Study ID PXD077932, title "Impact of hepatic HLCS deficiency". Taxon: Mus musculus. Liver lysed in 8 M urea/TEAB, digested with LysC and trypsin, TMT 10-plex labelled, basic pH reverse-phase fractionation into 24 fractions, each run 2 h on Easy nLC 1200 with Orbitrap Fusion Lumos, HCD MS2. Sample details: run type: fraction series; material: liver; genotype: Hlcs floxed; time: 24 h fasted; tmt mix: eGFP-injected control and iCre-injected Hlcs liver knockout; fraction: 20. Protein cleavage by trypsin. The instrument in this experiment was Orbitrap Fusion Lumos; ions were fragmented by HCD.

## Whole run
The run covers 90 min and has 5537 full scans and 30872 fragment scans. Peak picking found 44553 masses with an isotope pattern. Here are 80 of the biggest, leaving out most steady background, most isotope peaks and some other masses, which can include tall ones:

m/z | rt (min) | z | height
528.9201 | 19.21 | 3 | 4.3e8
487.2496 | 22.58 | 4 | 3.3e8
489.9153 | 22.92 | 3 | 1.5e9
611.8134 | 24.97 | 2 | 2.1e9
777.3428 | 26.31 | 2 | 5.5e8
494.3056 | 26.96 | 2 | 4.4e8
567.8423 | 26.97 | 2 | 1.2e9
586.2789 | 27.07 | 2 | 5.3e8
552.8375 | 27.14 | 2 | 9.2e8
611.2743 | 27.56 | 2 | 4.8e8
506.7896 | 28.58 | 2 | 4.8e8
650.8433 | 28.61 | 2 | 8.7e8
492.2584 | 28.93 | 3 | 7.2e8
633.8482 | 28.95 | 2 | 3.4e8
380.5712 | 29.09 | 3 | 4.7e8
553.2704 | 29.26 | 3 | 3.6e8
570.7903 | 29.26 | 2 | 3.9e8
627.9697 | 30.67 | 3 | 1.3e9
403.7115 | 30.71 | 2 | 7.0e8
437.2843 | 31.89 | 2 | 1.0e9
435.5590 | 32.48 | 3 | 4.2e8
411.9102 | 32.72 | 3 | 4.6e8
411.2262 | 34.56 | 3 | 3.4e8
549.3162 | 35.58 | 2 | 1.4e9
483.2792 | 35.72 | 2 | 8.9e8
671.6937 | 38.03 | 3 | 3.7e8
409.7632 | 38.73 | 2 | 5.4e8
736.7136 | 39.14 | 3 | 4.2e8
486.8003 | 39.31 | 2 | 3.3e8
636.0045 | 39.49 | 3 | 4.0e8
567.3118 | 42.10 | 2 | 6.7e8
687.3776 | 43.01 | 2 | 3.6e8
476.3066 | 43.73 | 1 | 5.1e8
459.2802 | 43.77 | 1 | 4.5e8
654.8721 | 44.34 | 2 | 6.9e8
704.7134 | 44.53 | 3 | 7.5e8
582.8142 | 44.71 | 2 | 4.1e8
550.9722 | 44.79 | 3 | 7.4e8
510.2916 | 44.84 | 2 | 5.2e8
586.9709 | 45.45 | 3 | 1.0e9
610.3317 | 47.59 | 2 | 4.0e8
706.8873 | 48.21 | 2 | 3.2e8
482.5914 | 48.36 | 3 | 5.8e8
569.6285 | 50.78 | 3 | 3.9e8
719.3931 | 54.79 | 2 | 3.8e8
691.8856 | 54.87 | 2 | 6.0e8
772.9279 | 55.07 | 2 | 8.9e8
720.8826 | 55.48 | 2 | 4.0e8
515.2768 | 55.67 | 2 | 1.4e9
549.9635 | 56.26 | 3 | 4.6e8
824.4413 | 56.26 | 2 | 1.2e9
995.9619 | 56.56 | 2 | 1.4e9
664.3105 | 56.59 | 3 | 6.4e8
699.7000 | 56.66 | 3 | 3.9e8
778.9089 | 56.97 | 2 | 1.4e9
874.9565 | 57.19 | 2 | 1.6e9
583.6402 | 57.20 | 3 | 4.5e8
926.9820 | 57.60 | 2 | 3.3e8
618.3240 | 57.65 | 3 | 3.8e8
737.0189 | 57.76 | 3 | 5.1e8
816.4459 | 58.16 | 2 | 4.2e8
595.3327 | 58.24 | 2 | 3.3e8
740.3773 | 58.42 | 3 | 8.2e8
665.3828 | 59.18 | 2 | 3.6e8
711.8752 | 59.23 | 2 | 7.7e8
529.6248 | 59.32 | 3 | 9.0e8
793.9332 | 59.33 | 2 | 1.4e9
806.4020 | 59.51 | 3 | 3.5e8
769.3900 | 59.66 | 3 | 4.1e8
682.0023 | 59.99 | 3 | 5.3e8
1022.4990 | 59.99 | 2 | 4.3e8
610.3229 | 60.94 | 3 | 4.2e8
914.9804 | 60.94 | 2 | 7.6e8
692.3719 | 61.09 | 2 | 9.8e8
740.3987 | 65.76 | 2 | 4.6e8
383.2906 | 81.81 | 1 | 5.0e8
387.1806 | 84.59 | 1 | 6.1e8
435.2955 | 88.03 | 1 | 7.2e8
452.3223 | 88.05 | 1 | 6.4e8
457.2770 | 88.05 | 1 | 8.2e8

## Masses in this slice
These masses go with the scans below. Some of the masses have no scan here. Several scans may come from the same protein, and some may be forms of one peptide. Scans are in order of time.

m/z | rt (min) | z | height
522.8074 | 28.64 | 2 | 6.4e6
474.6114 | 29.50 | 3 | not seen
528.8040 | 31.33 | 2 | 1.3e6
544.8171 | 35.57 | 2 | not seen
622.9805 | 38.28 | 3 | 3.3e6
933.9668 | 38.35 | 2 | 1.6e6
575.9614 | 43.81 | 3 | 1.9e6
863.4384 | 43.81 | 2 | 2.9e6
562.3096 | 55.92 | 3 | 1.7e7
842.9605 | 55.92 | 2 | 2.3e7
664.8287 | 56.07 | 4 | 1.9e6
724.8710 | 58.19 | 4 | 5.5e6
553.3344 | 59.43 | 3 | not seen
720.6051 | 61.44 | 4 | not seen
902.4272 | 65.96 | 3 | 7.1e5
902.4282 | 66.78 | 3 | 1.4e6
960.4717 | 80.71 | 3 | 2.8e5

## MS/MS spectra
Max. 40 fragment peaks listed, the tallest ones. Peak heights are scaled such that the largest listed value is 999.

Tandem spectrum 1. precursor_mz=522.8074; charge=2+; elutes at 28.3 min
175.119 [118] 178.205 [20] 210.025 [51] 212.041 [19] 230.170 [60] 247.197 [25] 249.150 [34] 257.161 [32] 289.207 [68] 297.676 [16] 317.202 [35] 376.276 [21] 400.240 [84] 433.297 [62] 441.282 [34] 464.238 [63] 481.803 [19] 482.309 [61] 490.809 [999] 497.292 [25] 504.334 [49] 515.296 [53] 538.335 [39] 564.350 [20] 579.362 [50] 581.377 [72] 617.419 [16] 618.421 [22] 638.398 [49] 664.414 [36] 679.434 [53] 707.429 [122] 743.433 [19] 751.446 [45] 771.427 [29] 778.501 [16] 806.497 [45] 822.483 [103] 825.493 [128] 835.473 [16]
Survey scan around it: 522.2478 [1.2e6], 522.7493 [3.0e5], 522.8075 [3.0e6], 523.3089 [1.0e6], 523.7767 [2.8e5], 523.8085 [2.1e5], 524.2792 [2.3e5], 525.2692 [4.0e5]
Marked peaks: 175.119 (y(1)); 581.377 (y(5)); 317.202 (b(1)); 464.238 (b(2)); 771.427 (b(5)); 257.161 (y(2)-NH3); 564.350 (y(5)-NH3); 664.414 (y(6)-CH4SO); 400.240 (b(2)-CH4SO); 497.292 (b(3)-CH4SO); 707.429 (b(5)-CH4SO); 806.497 (b(6)-CH4SO); 289.207 (a(1)); 743.433 (a(5)); 490.809 (precursor-CH4SO++); 230.170 (whole tag)
Best hit: (tmt)-SM(ox)PPIVR (confidence 0.98)
Source protein: Alpha-1-antitrypsin 1-4 (Serpina1d, Q00897)

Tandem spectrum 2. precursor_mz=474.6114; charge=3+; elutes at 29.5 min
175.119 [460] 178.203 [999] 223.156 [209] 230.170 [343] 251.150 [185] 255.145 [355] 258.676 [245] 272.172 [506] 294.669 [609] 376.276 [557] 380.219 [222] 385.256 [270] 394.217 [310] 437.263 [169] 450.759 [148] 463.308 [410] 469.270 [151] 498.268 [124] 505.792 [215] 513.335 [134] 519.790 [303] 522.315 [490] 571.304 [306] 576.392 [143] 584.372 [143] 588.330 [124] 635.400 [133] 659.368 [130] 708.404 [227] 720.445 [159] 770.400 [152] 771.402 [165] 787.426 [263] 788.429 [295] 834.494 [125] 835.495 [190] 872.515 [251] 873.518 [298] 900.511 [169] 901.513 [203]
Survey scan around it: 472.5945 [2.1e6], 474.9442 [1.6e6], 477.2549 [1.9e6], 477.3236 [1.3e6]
Marked peaks: 175.119 (y(1)); 272.172 (y(2)); 385.256 (y(3)); 522.315 (y(4)); 635.400 (y(5)); 834.494 (y(7)); 588.330 (b(3)); 294.669 (b(3)++); 659.368 (b(4)); 787.426 (b(5)); 394.217 (b(5)++); 900.511 (b(6)); 450.759 (b(6)++); 255.145 (y(2)-NH3); 571.304 (b(3)-NH3); 770.400 (b(5)-NH3); 872.515 (a(6)); 223.156 (int IH-CO); 251.150 (int IH); 230.170 (whole tag)
Best hit: (tmt)-RSDAQIHIPR (confidence 0.99)
Source protein: Alpha-1-antitrypsin 1-4 (Serpina1d, Q00897)

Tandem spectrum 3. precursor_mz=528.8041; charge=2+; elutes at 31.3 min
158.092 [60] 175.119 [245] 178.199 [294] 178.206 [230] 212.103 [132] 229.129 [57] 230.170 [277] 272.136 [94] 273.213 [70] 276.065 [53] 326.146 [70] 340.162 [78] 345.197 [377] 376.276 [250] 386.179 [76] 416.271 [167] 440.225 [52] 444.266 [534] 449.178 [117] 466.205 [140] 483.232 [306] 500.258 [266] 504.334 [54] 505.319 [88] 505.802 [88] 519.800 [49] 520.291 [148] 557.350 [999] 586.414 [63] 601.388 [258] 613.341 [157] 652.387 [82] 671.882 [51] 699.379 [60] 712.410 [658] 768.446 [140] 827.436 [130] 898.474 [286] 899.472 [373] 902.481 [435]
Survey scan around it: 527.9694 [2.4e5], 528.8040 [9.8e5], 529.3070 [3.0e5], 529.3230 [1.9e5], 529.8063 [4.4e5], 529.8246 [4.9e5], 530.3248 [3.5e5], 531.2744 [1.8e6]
Marked peaks: 175.119 (y(1)); 500.258 (y(4)); 613.341 (y(5)); 712.410 (y(6)); 345.197 (b(1)); 444.266 (b(2)); 557.350 (b(3)); 768.446 (b(5)); 158.092 (y(1)-NH3); 272.136 (y(2)-NH3); 386.179 (y(3)-NH3); 483.232 (y(4)-NH3); 416.271 (a(2)); 519.800 (precursor-H2O++); 520.291 (precursor-NH3++); 212.103 (int PN); 326.146 (int PNN); 230.170 (whole tag)
Best hit: (tmt)-DVLPNNR (confidence 0.99)
Source protein: Tripeptidyl-peptidase 2 (Tpp2, Q64514)

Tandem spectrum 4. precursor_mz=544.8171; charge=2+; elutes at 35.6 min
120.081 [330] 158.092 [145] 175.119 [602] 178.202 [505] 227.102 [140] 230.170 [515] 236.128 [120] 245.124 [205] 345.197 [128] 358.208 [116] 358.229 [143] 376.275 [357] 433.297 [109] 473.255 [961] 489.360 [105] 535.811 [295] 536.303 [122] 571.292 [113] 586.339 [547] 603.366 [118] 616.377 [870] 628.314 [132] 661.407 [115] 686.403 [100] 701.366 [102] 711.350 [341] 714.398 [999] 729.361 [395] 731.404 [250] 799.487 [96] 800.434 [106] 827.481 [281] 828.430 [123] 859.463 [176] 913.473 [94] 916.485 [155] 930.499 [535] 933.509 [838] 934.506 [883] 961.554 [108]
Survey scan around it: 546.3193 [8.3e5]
Marked peaks: 175.119 (y(1)); 616.377 (y(5)); 731.404 (y(6)); 358.229 (b(1)); 473.255 (b(2)); 586.339 (b(3)); 714.398 (b(4)); 827.481 (b(5)); 158.092 (y(1)-NH3); 245.124 (y(2)-NH3); 358.208 (y(3)-NH3); 686.403 (a(4)); 799.487 (a(5)); 535.811 (precursor-H2O++); 536.303 (precursor-NH3++); 230.170 (whole tag)
Best hit: (tmt)-QDLQLSR (confidence 0.99)
Source protein: Nucleotide exchange factor SIL1 (Sil1, Q9EPK6)

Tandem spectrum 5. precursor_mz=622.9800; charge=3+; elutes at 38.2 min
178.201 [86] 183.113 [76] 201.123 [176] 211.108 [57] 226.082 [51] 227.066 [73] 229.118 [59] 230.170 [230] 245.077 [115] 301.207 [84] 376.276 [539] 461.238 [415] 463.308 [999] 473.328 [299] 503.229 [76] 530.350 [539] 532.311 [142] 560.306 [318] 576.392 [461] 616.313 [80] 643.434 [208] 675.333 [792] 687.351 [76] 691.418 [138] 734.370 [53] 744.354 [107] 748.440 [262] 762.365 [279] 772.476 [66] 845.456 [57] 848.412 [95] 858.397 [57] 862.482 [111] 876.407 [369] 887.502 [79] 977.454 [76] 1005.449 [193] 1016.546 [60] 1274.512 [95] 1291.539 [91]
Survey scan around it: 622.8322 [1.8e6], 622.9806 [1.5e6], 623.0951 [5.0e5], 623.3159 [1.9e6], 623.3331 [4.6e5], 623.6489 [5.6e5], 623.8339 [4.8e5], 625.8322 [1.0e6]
Marked peaks: 376.276 (y(1)); 463.308 (y(2)); 576.392 (y(3)); 691.418 (y(4)); 748.440 (y(5)); 862.482 (y(6)); 301.207 (b(1)); 461.238 (b(2)); 560.306 (b(3)); 675.333 (b(4)); 762.365 (b(5)); 876.407 (b(6)); 1005.449 (b(7)); 1291.539 (b(10)); 845.456 (y(6)-NH3); 744.354 (b(5)-H2O); 858.397 (b(6)-H2O); 1274.512 (b(10)-NH3); 532.311 (a(3)); 734.370 (a(5)); 848.412 (a(6)); 977.454 (a(7)); 183.113 (int LS-H2O); 201.123 (int LS); 229.118 (int DL); 230.170 (whole tag)
Best hit: (tmt)-AC(cam)VDSNENGDLSK(tmt) (confidence 0.99)
Source protein: Tripeptidyl-peptidase 2 (Tpp2, Q64514)

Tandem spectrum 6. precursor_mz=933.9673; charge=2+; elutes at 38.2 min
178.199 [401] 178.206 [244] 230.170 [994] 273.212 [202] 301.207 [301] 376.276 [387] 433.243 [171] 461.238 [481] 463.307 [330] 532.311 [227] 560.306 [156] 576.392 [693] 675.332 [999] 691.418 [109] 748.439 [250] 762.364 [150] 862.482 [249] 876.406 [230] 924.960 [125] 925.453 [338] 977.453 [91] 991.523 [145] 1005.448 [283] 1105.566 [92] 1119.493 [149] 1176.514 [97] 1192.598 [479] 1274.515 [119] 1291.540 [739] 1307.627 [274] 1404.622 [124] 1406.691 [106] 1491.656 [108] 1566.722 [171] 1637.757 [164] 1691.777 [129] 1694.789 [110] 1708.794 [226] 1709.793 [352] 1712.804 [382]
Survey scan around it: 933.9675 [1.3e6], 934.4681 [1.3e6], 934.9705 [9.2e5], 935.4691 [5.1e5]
The same neutral mass as scan 5, in a different charge state and at about the same time. The peaks in common include that scan's b(7), b(10), y(1), y(2), y(3), y(4), y(5) and y(6).
Marked peaks: 376.276 (y(1)); 463.307 (y(2)); 576.392 (y(3)); 691.418 (y(4)); 748.439 (y(5)); 862.482 (y(6)); 991.523 (y(7)); 1105.566 (y(8)); 1192.598 (y(9)); 1307.627 (y(10)); 1406.691 (y(11)); 1566.722 (y(12)); 301.207 (b(1)); 461.238 (b(2)); 560.306 (b(3)); 675.332 (b(4)); 762.364 (b(5)); 876.406 (b(6)); 1005.448 (b(7)); 1119.493 (b(8)); 1176.514 (b(9)); 1291.540 (b(10)); 1404.622 (b(11)); 1491.656 (b(12)); 1274.515 (b(10)-NH3); 273.212 (a(1)); 433.243 (a(2)); 532.311 (a(3)); 977.453 (a(7)); 924.960 (precursor-H2O++); 925.453 (precursor-NH3++); 230.170 (whole tag)
Best hit: (tmt)-AC(cam)VDSNENGDLSK(tmt) (confidence 0.99)
Source protein: Tripeptidyl-peptidase 2 (Tpp2, Q64514)

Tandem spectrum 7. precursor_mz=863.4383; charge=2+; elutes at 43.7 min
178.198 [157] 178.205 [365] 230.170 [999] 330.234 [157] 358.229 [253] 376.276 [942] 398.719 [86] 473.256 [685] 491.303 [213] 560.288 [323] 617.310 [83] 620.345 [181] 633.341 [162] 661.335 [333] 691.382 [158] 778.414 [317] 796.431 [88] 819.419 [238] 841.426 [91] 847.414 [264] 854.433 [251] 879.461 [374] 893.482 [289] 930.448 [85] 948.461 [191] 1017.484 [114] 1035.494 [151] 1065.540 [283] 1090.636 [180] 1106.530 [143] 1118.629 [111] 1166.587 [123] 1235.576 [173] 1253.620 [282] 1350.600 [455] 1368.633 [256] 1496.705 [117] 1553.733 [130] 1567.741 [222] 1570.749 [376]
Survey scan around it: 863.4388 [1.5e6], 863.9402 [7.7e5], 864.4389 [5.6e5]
Marked peaks: 376.276 (y(1)); 491.303 (y(2)); 620.345 (y(3)); 691.382 (y(4)); 778.414 (y(5)); 879.461 (y(6)); 1065.540 (y(7)); 1166.587 (y(8)); 1253.620 (y(9)); 358.229 (b(1)); 473.256 (b(2)); 560.288 (b(3)); 661.335 (b(4)); 847.414 (b(5)); 948.461 (b(6)); 1035.494 (b(7)); 1106.530 (b(8)); 1235.576 (b(9)); 1350.600 (b(10)); 930.448 (b(6)-H2O); 1017.484 (b(7)-H2O); 330.234 (a(1)); 633.341 (a(4)); 819.419 (a(5)); 854.433 (precursor-H2O++); 230.170 (whole tag)
Best hit: (tmt)-QDSTWTSAEDK(tmt) (confidence 0.99)
Source protein: Complement component receptor 1-like protein (Cr1l, Q64735)

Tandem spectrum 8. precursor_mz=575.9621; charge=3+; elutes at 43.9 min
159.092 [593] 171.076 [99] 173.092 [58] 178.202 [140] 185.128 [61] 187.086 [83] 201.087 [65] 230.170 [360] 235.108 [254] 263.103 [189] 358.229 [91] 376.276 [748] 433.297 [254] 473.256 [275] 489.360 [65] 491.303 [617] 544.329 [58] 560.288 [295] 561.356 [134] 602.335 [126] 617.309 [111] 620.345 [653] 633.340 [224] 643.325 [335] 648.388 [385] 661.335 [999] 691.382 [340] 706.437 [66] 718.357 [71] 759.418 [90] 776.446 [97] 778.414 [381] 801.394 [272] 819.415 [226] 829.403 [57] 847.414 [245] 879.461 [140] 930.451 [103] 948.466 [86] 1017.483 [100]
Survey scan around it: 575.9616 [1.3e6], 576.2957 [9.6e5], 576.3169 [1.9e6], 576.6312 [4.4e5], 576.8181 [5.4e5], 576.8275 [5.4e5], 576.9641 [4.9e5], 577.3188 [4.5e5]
Same neutral mass as scan 7, in a different charge state and at about the same time. Shared peaks include scan 7's b(5), b(6), y(1), y(2), y(3), y(4), y(5) and y(6).
Marked peaks: 376.276 (y(1)); 491.303 (y(2)); 620.345 (y(3)); 691.382 (y(4)); 778.414 (y(5)); 879.461 (y(6)); 358.229 (b(1)); 473.256 (b(2)); 560.288 (b(3)); 661.335 (b(4)); 847.414 (b(5)); 948.466 (b(6)); 602.335 (y(3)-H2O); 643.325 (b(4)-H2O); 829.403 (b(5)-H2O); 930.451 (b(6)-H2O); 1017.483 (b(7)-H2O); 633.340 (a(4)); 819.415 (a(5)); 173.092 (int AE-CO); 201.087 (int AE); 159.092 (immonium W); 230.170 (whole tag)
Best hit: (tmt)-QDSTWTSAEDK(tmt) (confidence 0.99)
Source protein: Complement component receptor 1-like protein (Cr1l, Q64735)

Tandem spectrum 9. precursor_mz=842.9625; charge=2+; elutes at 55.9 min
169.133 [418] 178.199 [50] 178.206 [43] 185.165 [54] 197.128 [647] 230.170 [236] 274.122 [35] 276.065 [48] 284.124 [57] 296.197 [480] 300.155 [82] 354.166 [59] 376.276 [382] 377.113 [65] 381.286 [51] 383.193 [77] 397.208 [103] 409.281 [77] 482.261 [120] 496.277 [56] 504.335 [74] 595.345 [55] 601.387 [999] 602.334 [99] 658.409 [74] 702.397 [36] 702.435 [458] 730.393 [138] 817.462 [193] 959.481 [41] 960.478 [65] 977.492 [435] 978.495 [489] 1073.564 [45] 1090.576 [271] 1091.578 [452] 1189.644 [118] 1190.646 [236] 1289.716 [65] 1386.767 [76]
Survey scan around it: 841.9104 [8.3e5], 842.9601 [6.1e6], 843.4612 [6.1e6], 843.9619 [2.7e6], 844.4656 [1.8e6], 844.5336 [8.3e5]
Marked peaks: 376.276 (y(1)); 504.335 (y(2)); 601.387 (y(3)); 702.435 (y(4)); 817.462 (y(5)); 977.492 (y(6)); 1090.576 (y(7)); 1189.644 (y(8)); 300.155 (b(3)); 397.208 (b(4)); 496.277 (b(5)); 595.345 (b(6)); 959.481 (y(6)-H2O); 169.133 (int PV-CO); 197.128 (int PV); 274.122 (int IC(cam)); 276.065 (int C(cam)D); 296.197 (int PVV); 377.113 (int C(cam)DT); 409.281 (int IPVV); 230.170 (whole tag); 978.495 (y(6) M+1)
Best hit: ADIPVVIC(cam)DTPQK(tmt) (confidence 0.99)
Source protein: Long-chain-fatty-acid--CoA ligase 5 (Acsl5, Q8JZR0)

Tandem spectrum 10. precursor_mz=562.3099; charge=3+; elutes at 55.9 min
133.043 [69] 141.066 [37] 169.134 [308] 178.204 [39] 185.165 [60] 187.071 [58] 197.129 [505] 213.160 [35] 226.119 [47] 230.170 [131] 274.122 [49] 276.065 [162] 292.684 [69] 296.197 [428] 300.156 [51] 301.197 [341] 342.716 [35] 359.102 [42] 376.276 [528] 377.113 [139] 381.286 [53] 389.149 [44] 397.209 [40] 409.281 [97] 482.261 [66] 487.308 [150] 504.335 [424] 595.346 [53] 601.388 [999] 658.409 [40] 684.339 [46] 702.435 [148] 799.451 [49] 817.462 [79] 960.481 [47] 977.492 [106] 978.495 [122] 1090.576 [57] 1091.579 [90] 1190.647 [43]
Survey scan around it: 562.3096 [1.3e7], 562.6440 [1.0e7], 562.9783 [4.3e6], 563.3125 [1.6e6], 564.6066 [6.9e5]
Same neutral mass as scan 9, at another charge and at about the same time. Recurring here: scan 9's b(6), y(1), y(2), y(3), y(4), y(5), y(6) and y(7).
Marked peaks: 376.276 (y(1)); 504.335 (y(2)); 601.388 (y(3)); 301.197 (y(3)++); 702.435 (y(4)); 817.462 (y(5)); 977.492 (y(6)); 1090.576 (y(7)); 187.071 (b(2)); 300.156 (b(3)); 397.209 (b(4)); 595.346 (b(6)); 487.308 (y(2)-NH3); 292.684 (y(3)-NH3++); 342.716 (y(4)-H2O++); 799.451 (y(5)-H2O); 169.134 (int PV-CO); 185.165 (int VI-CO); 197.129 (int PV); 213.160 (int VI); 226.119 (int PQ); 274.122 (int IC(cam)); 276.065 (int C(cam)D); 296.197 (int PVV); 359.102 (int C(cam)DT-H2O); 377.113 (int C(cam)DT); 389.149 (int IC(cam)D); 409.281 (int IPVV); 684.339 (int PVVIC(cam)D); 133.043 (immonium C(cam)); 230.170 (whole tag); 978.495 (y(6) M+1)
Best hit: ADIPVVIC(cam)DTPQK(tmt) (confidence 0.99)
Source protein: Long-chain-fatty-acid--CoA ligase 5 (Acsl5, Q8JZR0)

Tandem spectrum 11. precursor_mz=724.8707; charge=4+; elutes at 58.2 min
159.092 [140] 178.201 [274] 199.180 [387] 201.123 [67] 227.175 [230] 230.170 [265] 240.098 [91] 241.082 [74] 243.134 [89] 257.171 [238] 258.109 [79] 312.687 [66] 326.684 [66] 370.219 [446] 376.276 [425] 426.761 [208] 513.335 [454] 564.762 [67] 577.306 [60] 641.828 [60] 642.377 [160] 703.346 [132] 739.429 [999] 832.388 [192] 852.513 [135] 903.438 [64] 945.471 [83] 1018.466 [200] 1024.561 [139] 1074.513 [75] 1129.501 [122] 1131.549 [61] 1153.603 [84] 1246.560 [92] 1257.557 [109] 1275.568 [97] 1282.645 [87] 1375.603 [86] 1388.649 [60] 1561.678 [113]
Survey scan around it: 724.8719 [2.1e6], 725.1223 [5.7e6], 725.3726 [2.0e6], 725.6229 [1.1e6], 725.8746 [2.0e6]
Marked peaks: 376.276 (y(1)); 513.335 (y(2)); 257.171 (y(2)++); 642.377 (y(3)); 739.429 (y(4)); 370.219 (y(4)++); 852.513 (y(5)); 426.761 (y(5)++); 1024.561 (y(7)); 1153.603 (y(8)); 577.306 (y(8)++); 1282.645 (y(9)); 641.828 (y(9)++); 227.175 (b(2)); 312.687 (y(3)-H2O++); 199.180 (a(2)); 240.098 (int EQ-H2O); 243.134 (int LE); 258.109 (int EQ); 703.346 (int K(tmt)DDD); 159.092 (immonium W); 230.170 (whole tag)
Best hit: LLEQWEK(tmt)DDDIEEGDLPEHK(tmt) (confidence 0.90)
Source protein: LRP chaperone MESD (Mesd, Q9ERE7)

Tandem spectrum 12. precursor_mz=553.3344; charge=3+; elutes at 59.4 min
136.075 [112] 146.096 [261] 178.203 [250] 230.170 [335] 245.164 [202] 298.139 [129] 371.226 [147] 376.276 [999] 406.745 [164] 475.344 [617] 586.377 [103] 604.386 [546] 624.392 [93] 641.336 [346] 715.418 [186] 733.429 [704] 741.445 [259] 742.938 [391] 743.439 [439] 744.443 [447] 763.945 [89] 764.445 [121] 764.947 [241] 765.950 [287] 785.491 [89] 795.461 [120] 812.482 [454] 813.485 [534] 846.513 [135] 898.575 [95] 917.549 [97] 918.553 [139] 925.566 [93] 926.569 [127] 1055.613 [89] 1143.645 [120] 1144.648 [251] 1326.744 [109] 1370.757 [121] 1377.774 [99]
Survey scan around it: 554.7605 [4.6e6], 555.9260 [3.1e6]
Marked peaks: 376.276 (y(1)); 475.344 (y(2)); 604.386 (y(3)); 733.429 (y(4)); 846.513 (y(5)); 917.549 (y(6)); 741.445 (b(4)); 371.226 (b(4)++); 812.482 (b(5)); 406.745 (b(5)++); 925.566 (b(6)); 586.377 (y(3)-H2O); 715.418 (y(4)-H2O); 795.461 (b(5)-NH3); 230.170 (whole tag)
Best hit: (tmt)-RLP(ox)EAIEEVK(tmt) (confidence 0.55)
Source protein: Glyoxylate reductase/hydroxypyruvate reductase (Grhpr, Q91Z53), if the peptide is right

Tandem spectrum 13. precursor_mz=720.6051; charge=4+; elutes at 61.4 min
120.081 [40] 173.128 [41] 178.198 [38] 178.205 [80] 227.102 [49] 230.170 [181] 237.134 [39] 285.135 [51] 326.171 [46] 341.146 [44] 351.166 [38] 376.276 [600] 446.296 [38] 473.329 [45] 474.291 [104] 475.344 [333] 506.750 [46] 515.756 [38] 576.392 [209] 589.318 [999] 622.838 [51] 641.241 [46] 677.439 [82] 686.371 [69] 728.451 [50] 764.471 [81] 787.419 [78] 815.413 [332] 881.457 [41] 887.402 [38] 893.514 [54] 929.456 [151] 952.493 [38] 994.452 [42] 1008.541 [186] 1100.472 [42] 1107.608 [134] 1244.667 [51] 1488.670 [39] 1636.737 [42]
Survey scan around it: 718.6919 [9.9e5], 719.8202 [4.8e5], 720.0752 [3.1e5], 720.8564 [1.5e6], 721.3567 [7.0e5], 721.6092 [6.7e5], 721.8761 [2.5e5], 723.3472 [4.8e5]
Marked peaks: 376.276 (y(1)); 475.344 (y(2)); 576.392 (y(3)); 677.439 (y(4)); 764.471 (y(5)); 893.514 (y(6)); 1008.541 (y(7)); 1107.608 (y(8)); 1244.667 (y(9)); 622.838 (y(9)++); 474.291 (b(2)); 589.318 (b(3)); 686.371 (b(4)); 815.413 (b(5)); 929.456 (b(6)); 1488.670 (b(11)); 446.296 (a(2)); 787.419 (a(5)); 227.102 (int PE); 237.134 (int HV); 285.135 (int FH); 341.146 (int PEN); 120.081 (immonium F); 230.170 (whole tag)
Best hit: (tmt)-PFDPENTEEAEFHVDESTTVK(tmt) (confidence 0.99)
Source protein: Alpha-1-antitrypsin 1-4 (Serpina1d, Q00897) (or a close relative)

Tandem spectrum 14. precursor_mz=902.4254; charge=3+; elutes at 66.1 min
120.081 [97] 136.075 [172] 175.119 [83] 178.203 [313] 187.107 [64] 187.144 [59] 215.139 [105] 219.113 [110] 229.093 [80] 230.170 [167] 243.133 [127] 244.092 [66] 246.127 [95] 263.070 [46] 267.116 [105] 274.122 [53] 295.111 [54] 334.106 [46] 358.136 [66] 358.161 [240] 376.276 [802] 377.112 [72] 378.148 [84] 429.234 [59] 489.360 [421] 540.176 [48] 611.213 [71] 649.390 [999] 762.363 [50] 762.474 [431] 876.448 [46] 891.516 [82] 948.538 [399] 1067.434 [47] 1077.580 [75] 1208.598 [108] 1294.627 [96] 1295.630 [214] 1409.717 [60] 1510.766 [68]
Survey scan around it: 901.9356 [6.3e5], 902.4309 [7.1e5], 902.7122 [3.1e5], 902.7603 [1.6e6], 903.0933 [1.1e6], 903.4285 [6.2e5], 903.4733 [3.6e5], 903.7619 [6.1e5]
Marked peaks: 376.276 (y(1)); 489.360 (y(2)); 649.390 (y(3)); 762.474 (y(4)); 891.516 (y(5)); 948.538 (y(6)); 1077.580 (y(7)); 243.133 (b(2)); 358.161 (b(3)); 1067.434 (b(9)); 215.139 (a(2)); 187.107 (int SV); 229.093 (int NN); 244.092 (int NE); 246.127 (int IC(cam)-CO); 263.070 (int DM(ox)); 274.122 (int IC(cam)); 334.106 (int ADM(ox)); 358.136 (int NNE); 377.112 (int DM(ox)N); 540.176 (int DM(ox)NY); 120.081 (immonium F); 136.075 (immonium Y); 230.170 (whole tag)
Best hit: LEDVADM(ox)NYFSVNNEGEIC(cam)IK(tmt) (confidence 0.99)
Source protein: Long-chain-fatty-acid--CoA ligase 5 (Acsl5, Q8JZR0)

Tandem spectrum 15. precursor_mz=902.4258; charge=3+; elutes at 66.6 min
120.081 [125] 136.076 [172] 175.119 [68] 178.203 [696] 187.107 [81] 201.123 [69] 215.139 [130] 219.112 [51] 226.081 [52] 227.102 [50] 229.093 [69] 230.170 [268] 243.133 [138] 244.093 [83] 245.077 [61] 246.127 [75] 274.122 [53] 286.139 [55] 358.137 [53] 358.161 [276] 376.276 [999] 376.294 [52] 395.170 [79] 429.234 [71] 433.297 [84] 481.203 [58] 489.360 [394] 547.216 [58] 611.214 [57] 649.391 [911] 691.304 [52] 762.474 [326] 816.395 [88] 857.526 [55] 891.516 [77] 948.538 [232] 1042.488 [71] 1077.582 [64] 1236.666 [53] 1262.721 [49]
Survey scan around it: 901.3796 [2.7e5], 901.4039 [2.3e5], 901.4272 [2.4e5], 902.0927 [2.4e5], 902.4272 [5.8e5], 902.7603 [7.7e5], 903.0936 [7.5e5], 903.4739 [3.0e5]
Same precursor as scan 14 and at about the same time. Recurring here: that scan's b(3), y(1), y(2), y(3), y(4), y(5), y(6) and y(7).
Marked peaks: 376.276 (y(1)); 489.360 (y(2)); 649.391 (y(3)); 762.474 (y(4)); 891.516 (y(5)); 948.538 (y(6)); 1077.582 (y(7)); 243.133 (b(2)); 358.161 (b(3)); 215.139 (a(2)); 187.107 (int SV); 226.081 (int NE-H2O); 229.093 (int NN); 244.093 (int NE); 245.077 (int ED); 246.127 (int IC(cam)-CO); 274.122 (int IC(cam)); 286.139 (int DVA); 358.137 (int NNE); 120.081 (immonium F); 136.076 (immonium Y); 230.170 (whole tag)
Best hit: LEDVADM(ox)NYFSVNNEGEIC(cam)IK(tmt) (confidence 0.90)
Source protein: Long-chain-fatty-acid--CoA ligase 5 (Acsl5, Q8JZR0)

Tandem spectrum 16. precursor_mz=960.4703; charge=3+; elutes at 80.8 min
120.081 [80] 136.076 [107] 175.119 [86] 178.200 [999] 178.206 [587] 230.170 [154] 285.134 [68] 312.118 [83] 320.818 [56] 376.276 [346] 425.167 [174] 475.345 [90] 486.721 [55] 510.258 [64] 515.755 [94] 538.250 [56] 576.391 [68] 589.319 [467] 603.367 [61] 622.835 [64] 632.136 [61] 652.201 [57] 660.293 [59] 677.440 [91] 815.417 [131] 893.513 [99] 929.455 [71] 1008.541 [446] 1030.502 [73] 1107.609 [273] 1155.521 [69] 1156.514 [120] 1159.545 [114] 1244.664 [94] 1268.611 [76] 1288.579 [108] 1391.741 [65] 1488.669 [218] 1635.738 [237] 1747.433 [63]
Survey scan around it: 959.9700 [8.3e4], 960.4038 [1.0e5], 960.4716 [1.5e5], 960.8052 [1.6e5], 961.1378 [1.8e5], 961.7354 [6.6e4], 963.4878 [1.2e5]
The same neutral mass as scan 13, at another charge, but 19 min later. Recurring here: scan 13's y(2), y(3), y(4), y(6), y(7), y(8), y(9) and y(9)++.
Marked peaks: 376.276 (y(1)); 475.345 (y(2)); 576.391 (y(3)); 677.440 (y(4)); 893.513 (y(6)); 1008.541 (y(7)); 1107.609 (y(8)); 1244.664 (y(9)); 622.835 (y(9)++); 1391.741 (y(10)); 589.319 (b(3)); 815.417 (b(5)); 929.455 (b(6)); 1030.502 (b(7)); 1159.545 (b(8)); 1288.579 (b(9)); 1488.669 (b(11)); 1635.738 (b(12)); 285.134 (int FH); 120.081 (immonium F); 230.170 (whole tag)
Best hit: (tmt)-PFDPENTEEAEFHVDESTTVK(tmt) (confidence 0.99)
Source protein: Alpha-1-antitrypsin 1-4 (Serpina1d, Q00897) (or a close relative)

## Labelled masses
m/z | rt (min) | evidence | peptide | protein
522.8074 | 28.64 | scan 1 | (tmt)-SM(ox)PPIVR | Serpina1d
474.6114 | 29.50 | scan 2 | (tmt)-RSDAQIHIPR | Serpina1d
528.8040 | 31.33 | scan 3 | (tmt)-DVLPNNR | Tpp2
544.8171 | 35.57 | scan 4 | (tmt)-QDLQLSR | Sil1
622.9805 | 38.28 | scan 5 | (tmt)-AC(cam)VDSNENGDLSK(tmt) | Tpp2
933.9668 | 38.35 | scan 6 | (tmt)-AC(cam)VDSNENGDLSK(tmt) | Tpp2
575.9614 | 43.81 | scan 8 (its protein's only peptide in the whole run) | (tmt)-QDSTWTSAEDK(tmt) | Cr1l (rests on one peptide)
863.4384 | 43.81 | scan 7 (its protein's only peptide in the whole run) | (tmt)-QDSTWTSAEDK(tmt) | Cr1l (rests on one peptide)
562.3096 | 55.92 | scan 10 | ADIPVVIC(cam)DTPQK(tmt) | Acsl5
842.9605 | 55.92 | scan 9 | ADIPVVIC(cam)DTPQK(tmt) | Acsl5
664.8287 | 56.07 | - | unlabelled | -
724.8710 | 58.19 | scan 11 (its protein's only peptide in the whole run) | LLEQWEK(tmt)DDDIEEGDLPEHK(tmt) | Mesd (rests on one peptide)
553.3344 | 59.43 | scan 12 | (tmt)-RLP(ox)EAIEEVK(tmt) (uncertain) | Grhpr, if the peptide is right
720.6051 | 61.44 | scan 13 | (tmt)-PFDPENTEEAEFHVDESTTVK(tmt) | Serpina1d (or a close relative)
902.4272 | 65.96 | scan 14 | LEDVADM(ox)NYFSVNNEGEIC(cam)IK(tmt) | Acsl5
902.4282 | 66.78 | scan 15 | LEDVADM(ox)NYFSVNNEGEIC(cam)IK(tmt) | Acsl5
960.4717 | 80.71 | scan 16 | (tmt)-PFDPENTEEAEFHVDESTTVK(tmt) | Serpina1d (or a close relative)

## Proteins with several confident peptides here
- Scans 1, 2, 13 and 16: 3 peptides of Alpha-1-antitrypsin 1-4 (Serpina1d, Q00897). These scans cover residues 215-235, 299-308 and 378-384 of its 413 residues. 1 of the peptides could also come from a close relative.
- Scans 3, 5 and 6: 2 peptides of Tripeptidyl-peptidase 2 (Tpp2, Q64514). These scans cover residues 208-220 and 811-817 of its 1262 residues.
- Scans 9, 10, 14 and 15: 2 peptides of Long-chain-fatty-acid--CoA ligase 5 (Acsl5, Q8JZR0). These scans cover residues 178-190 and 476-496 of its 683 residues.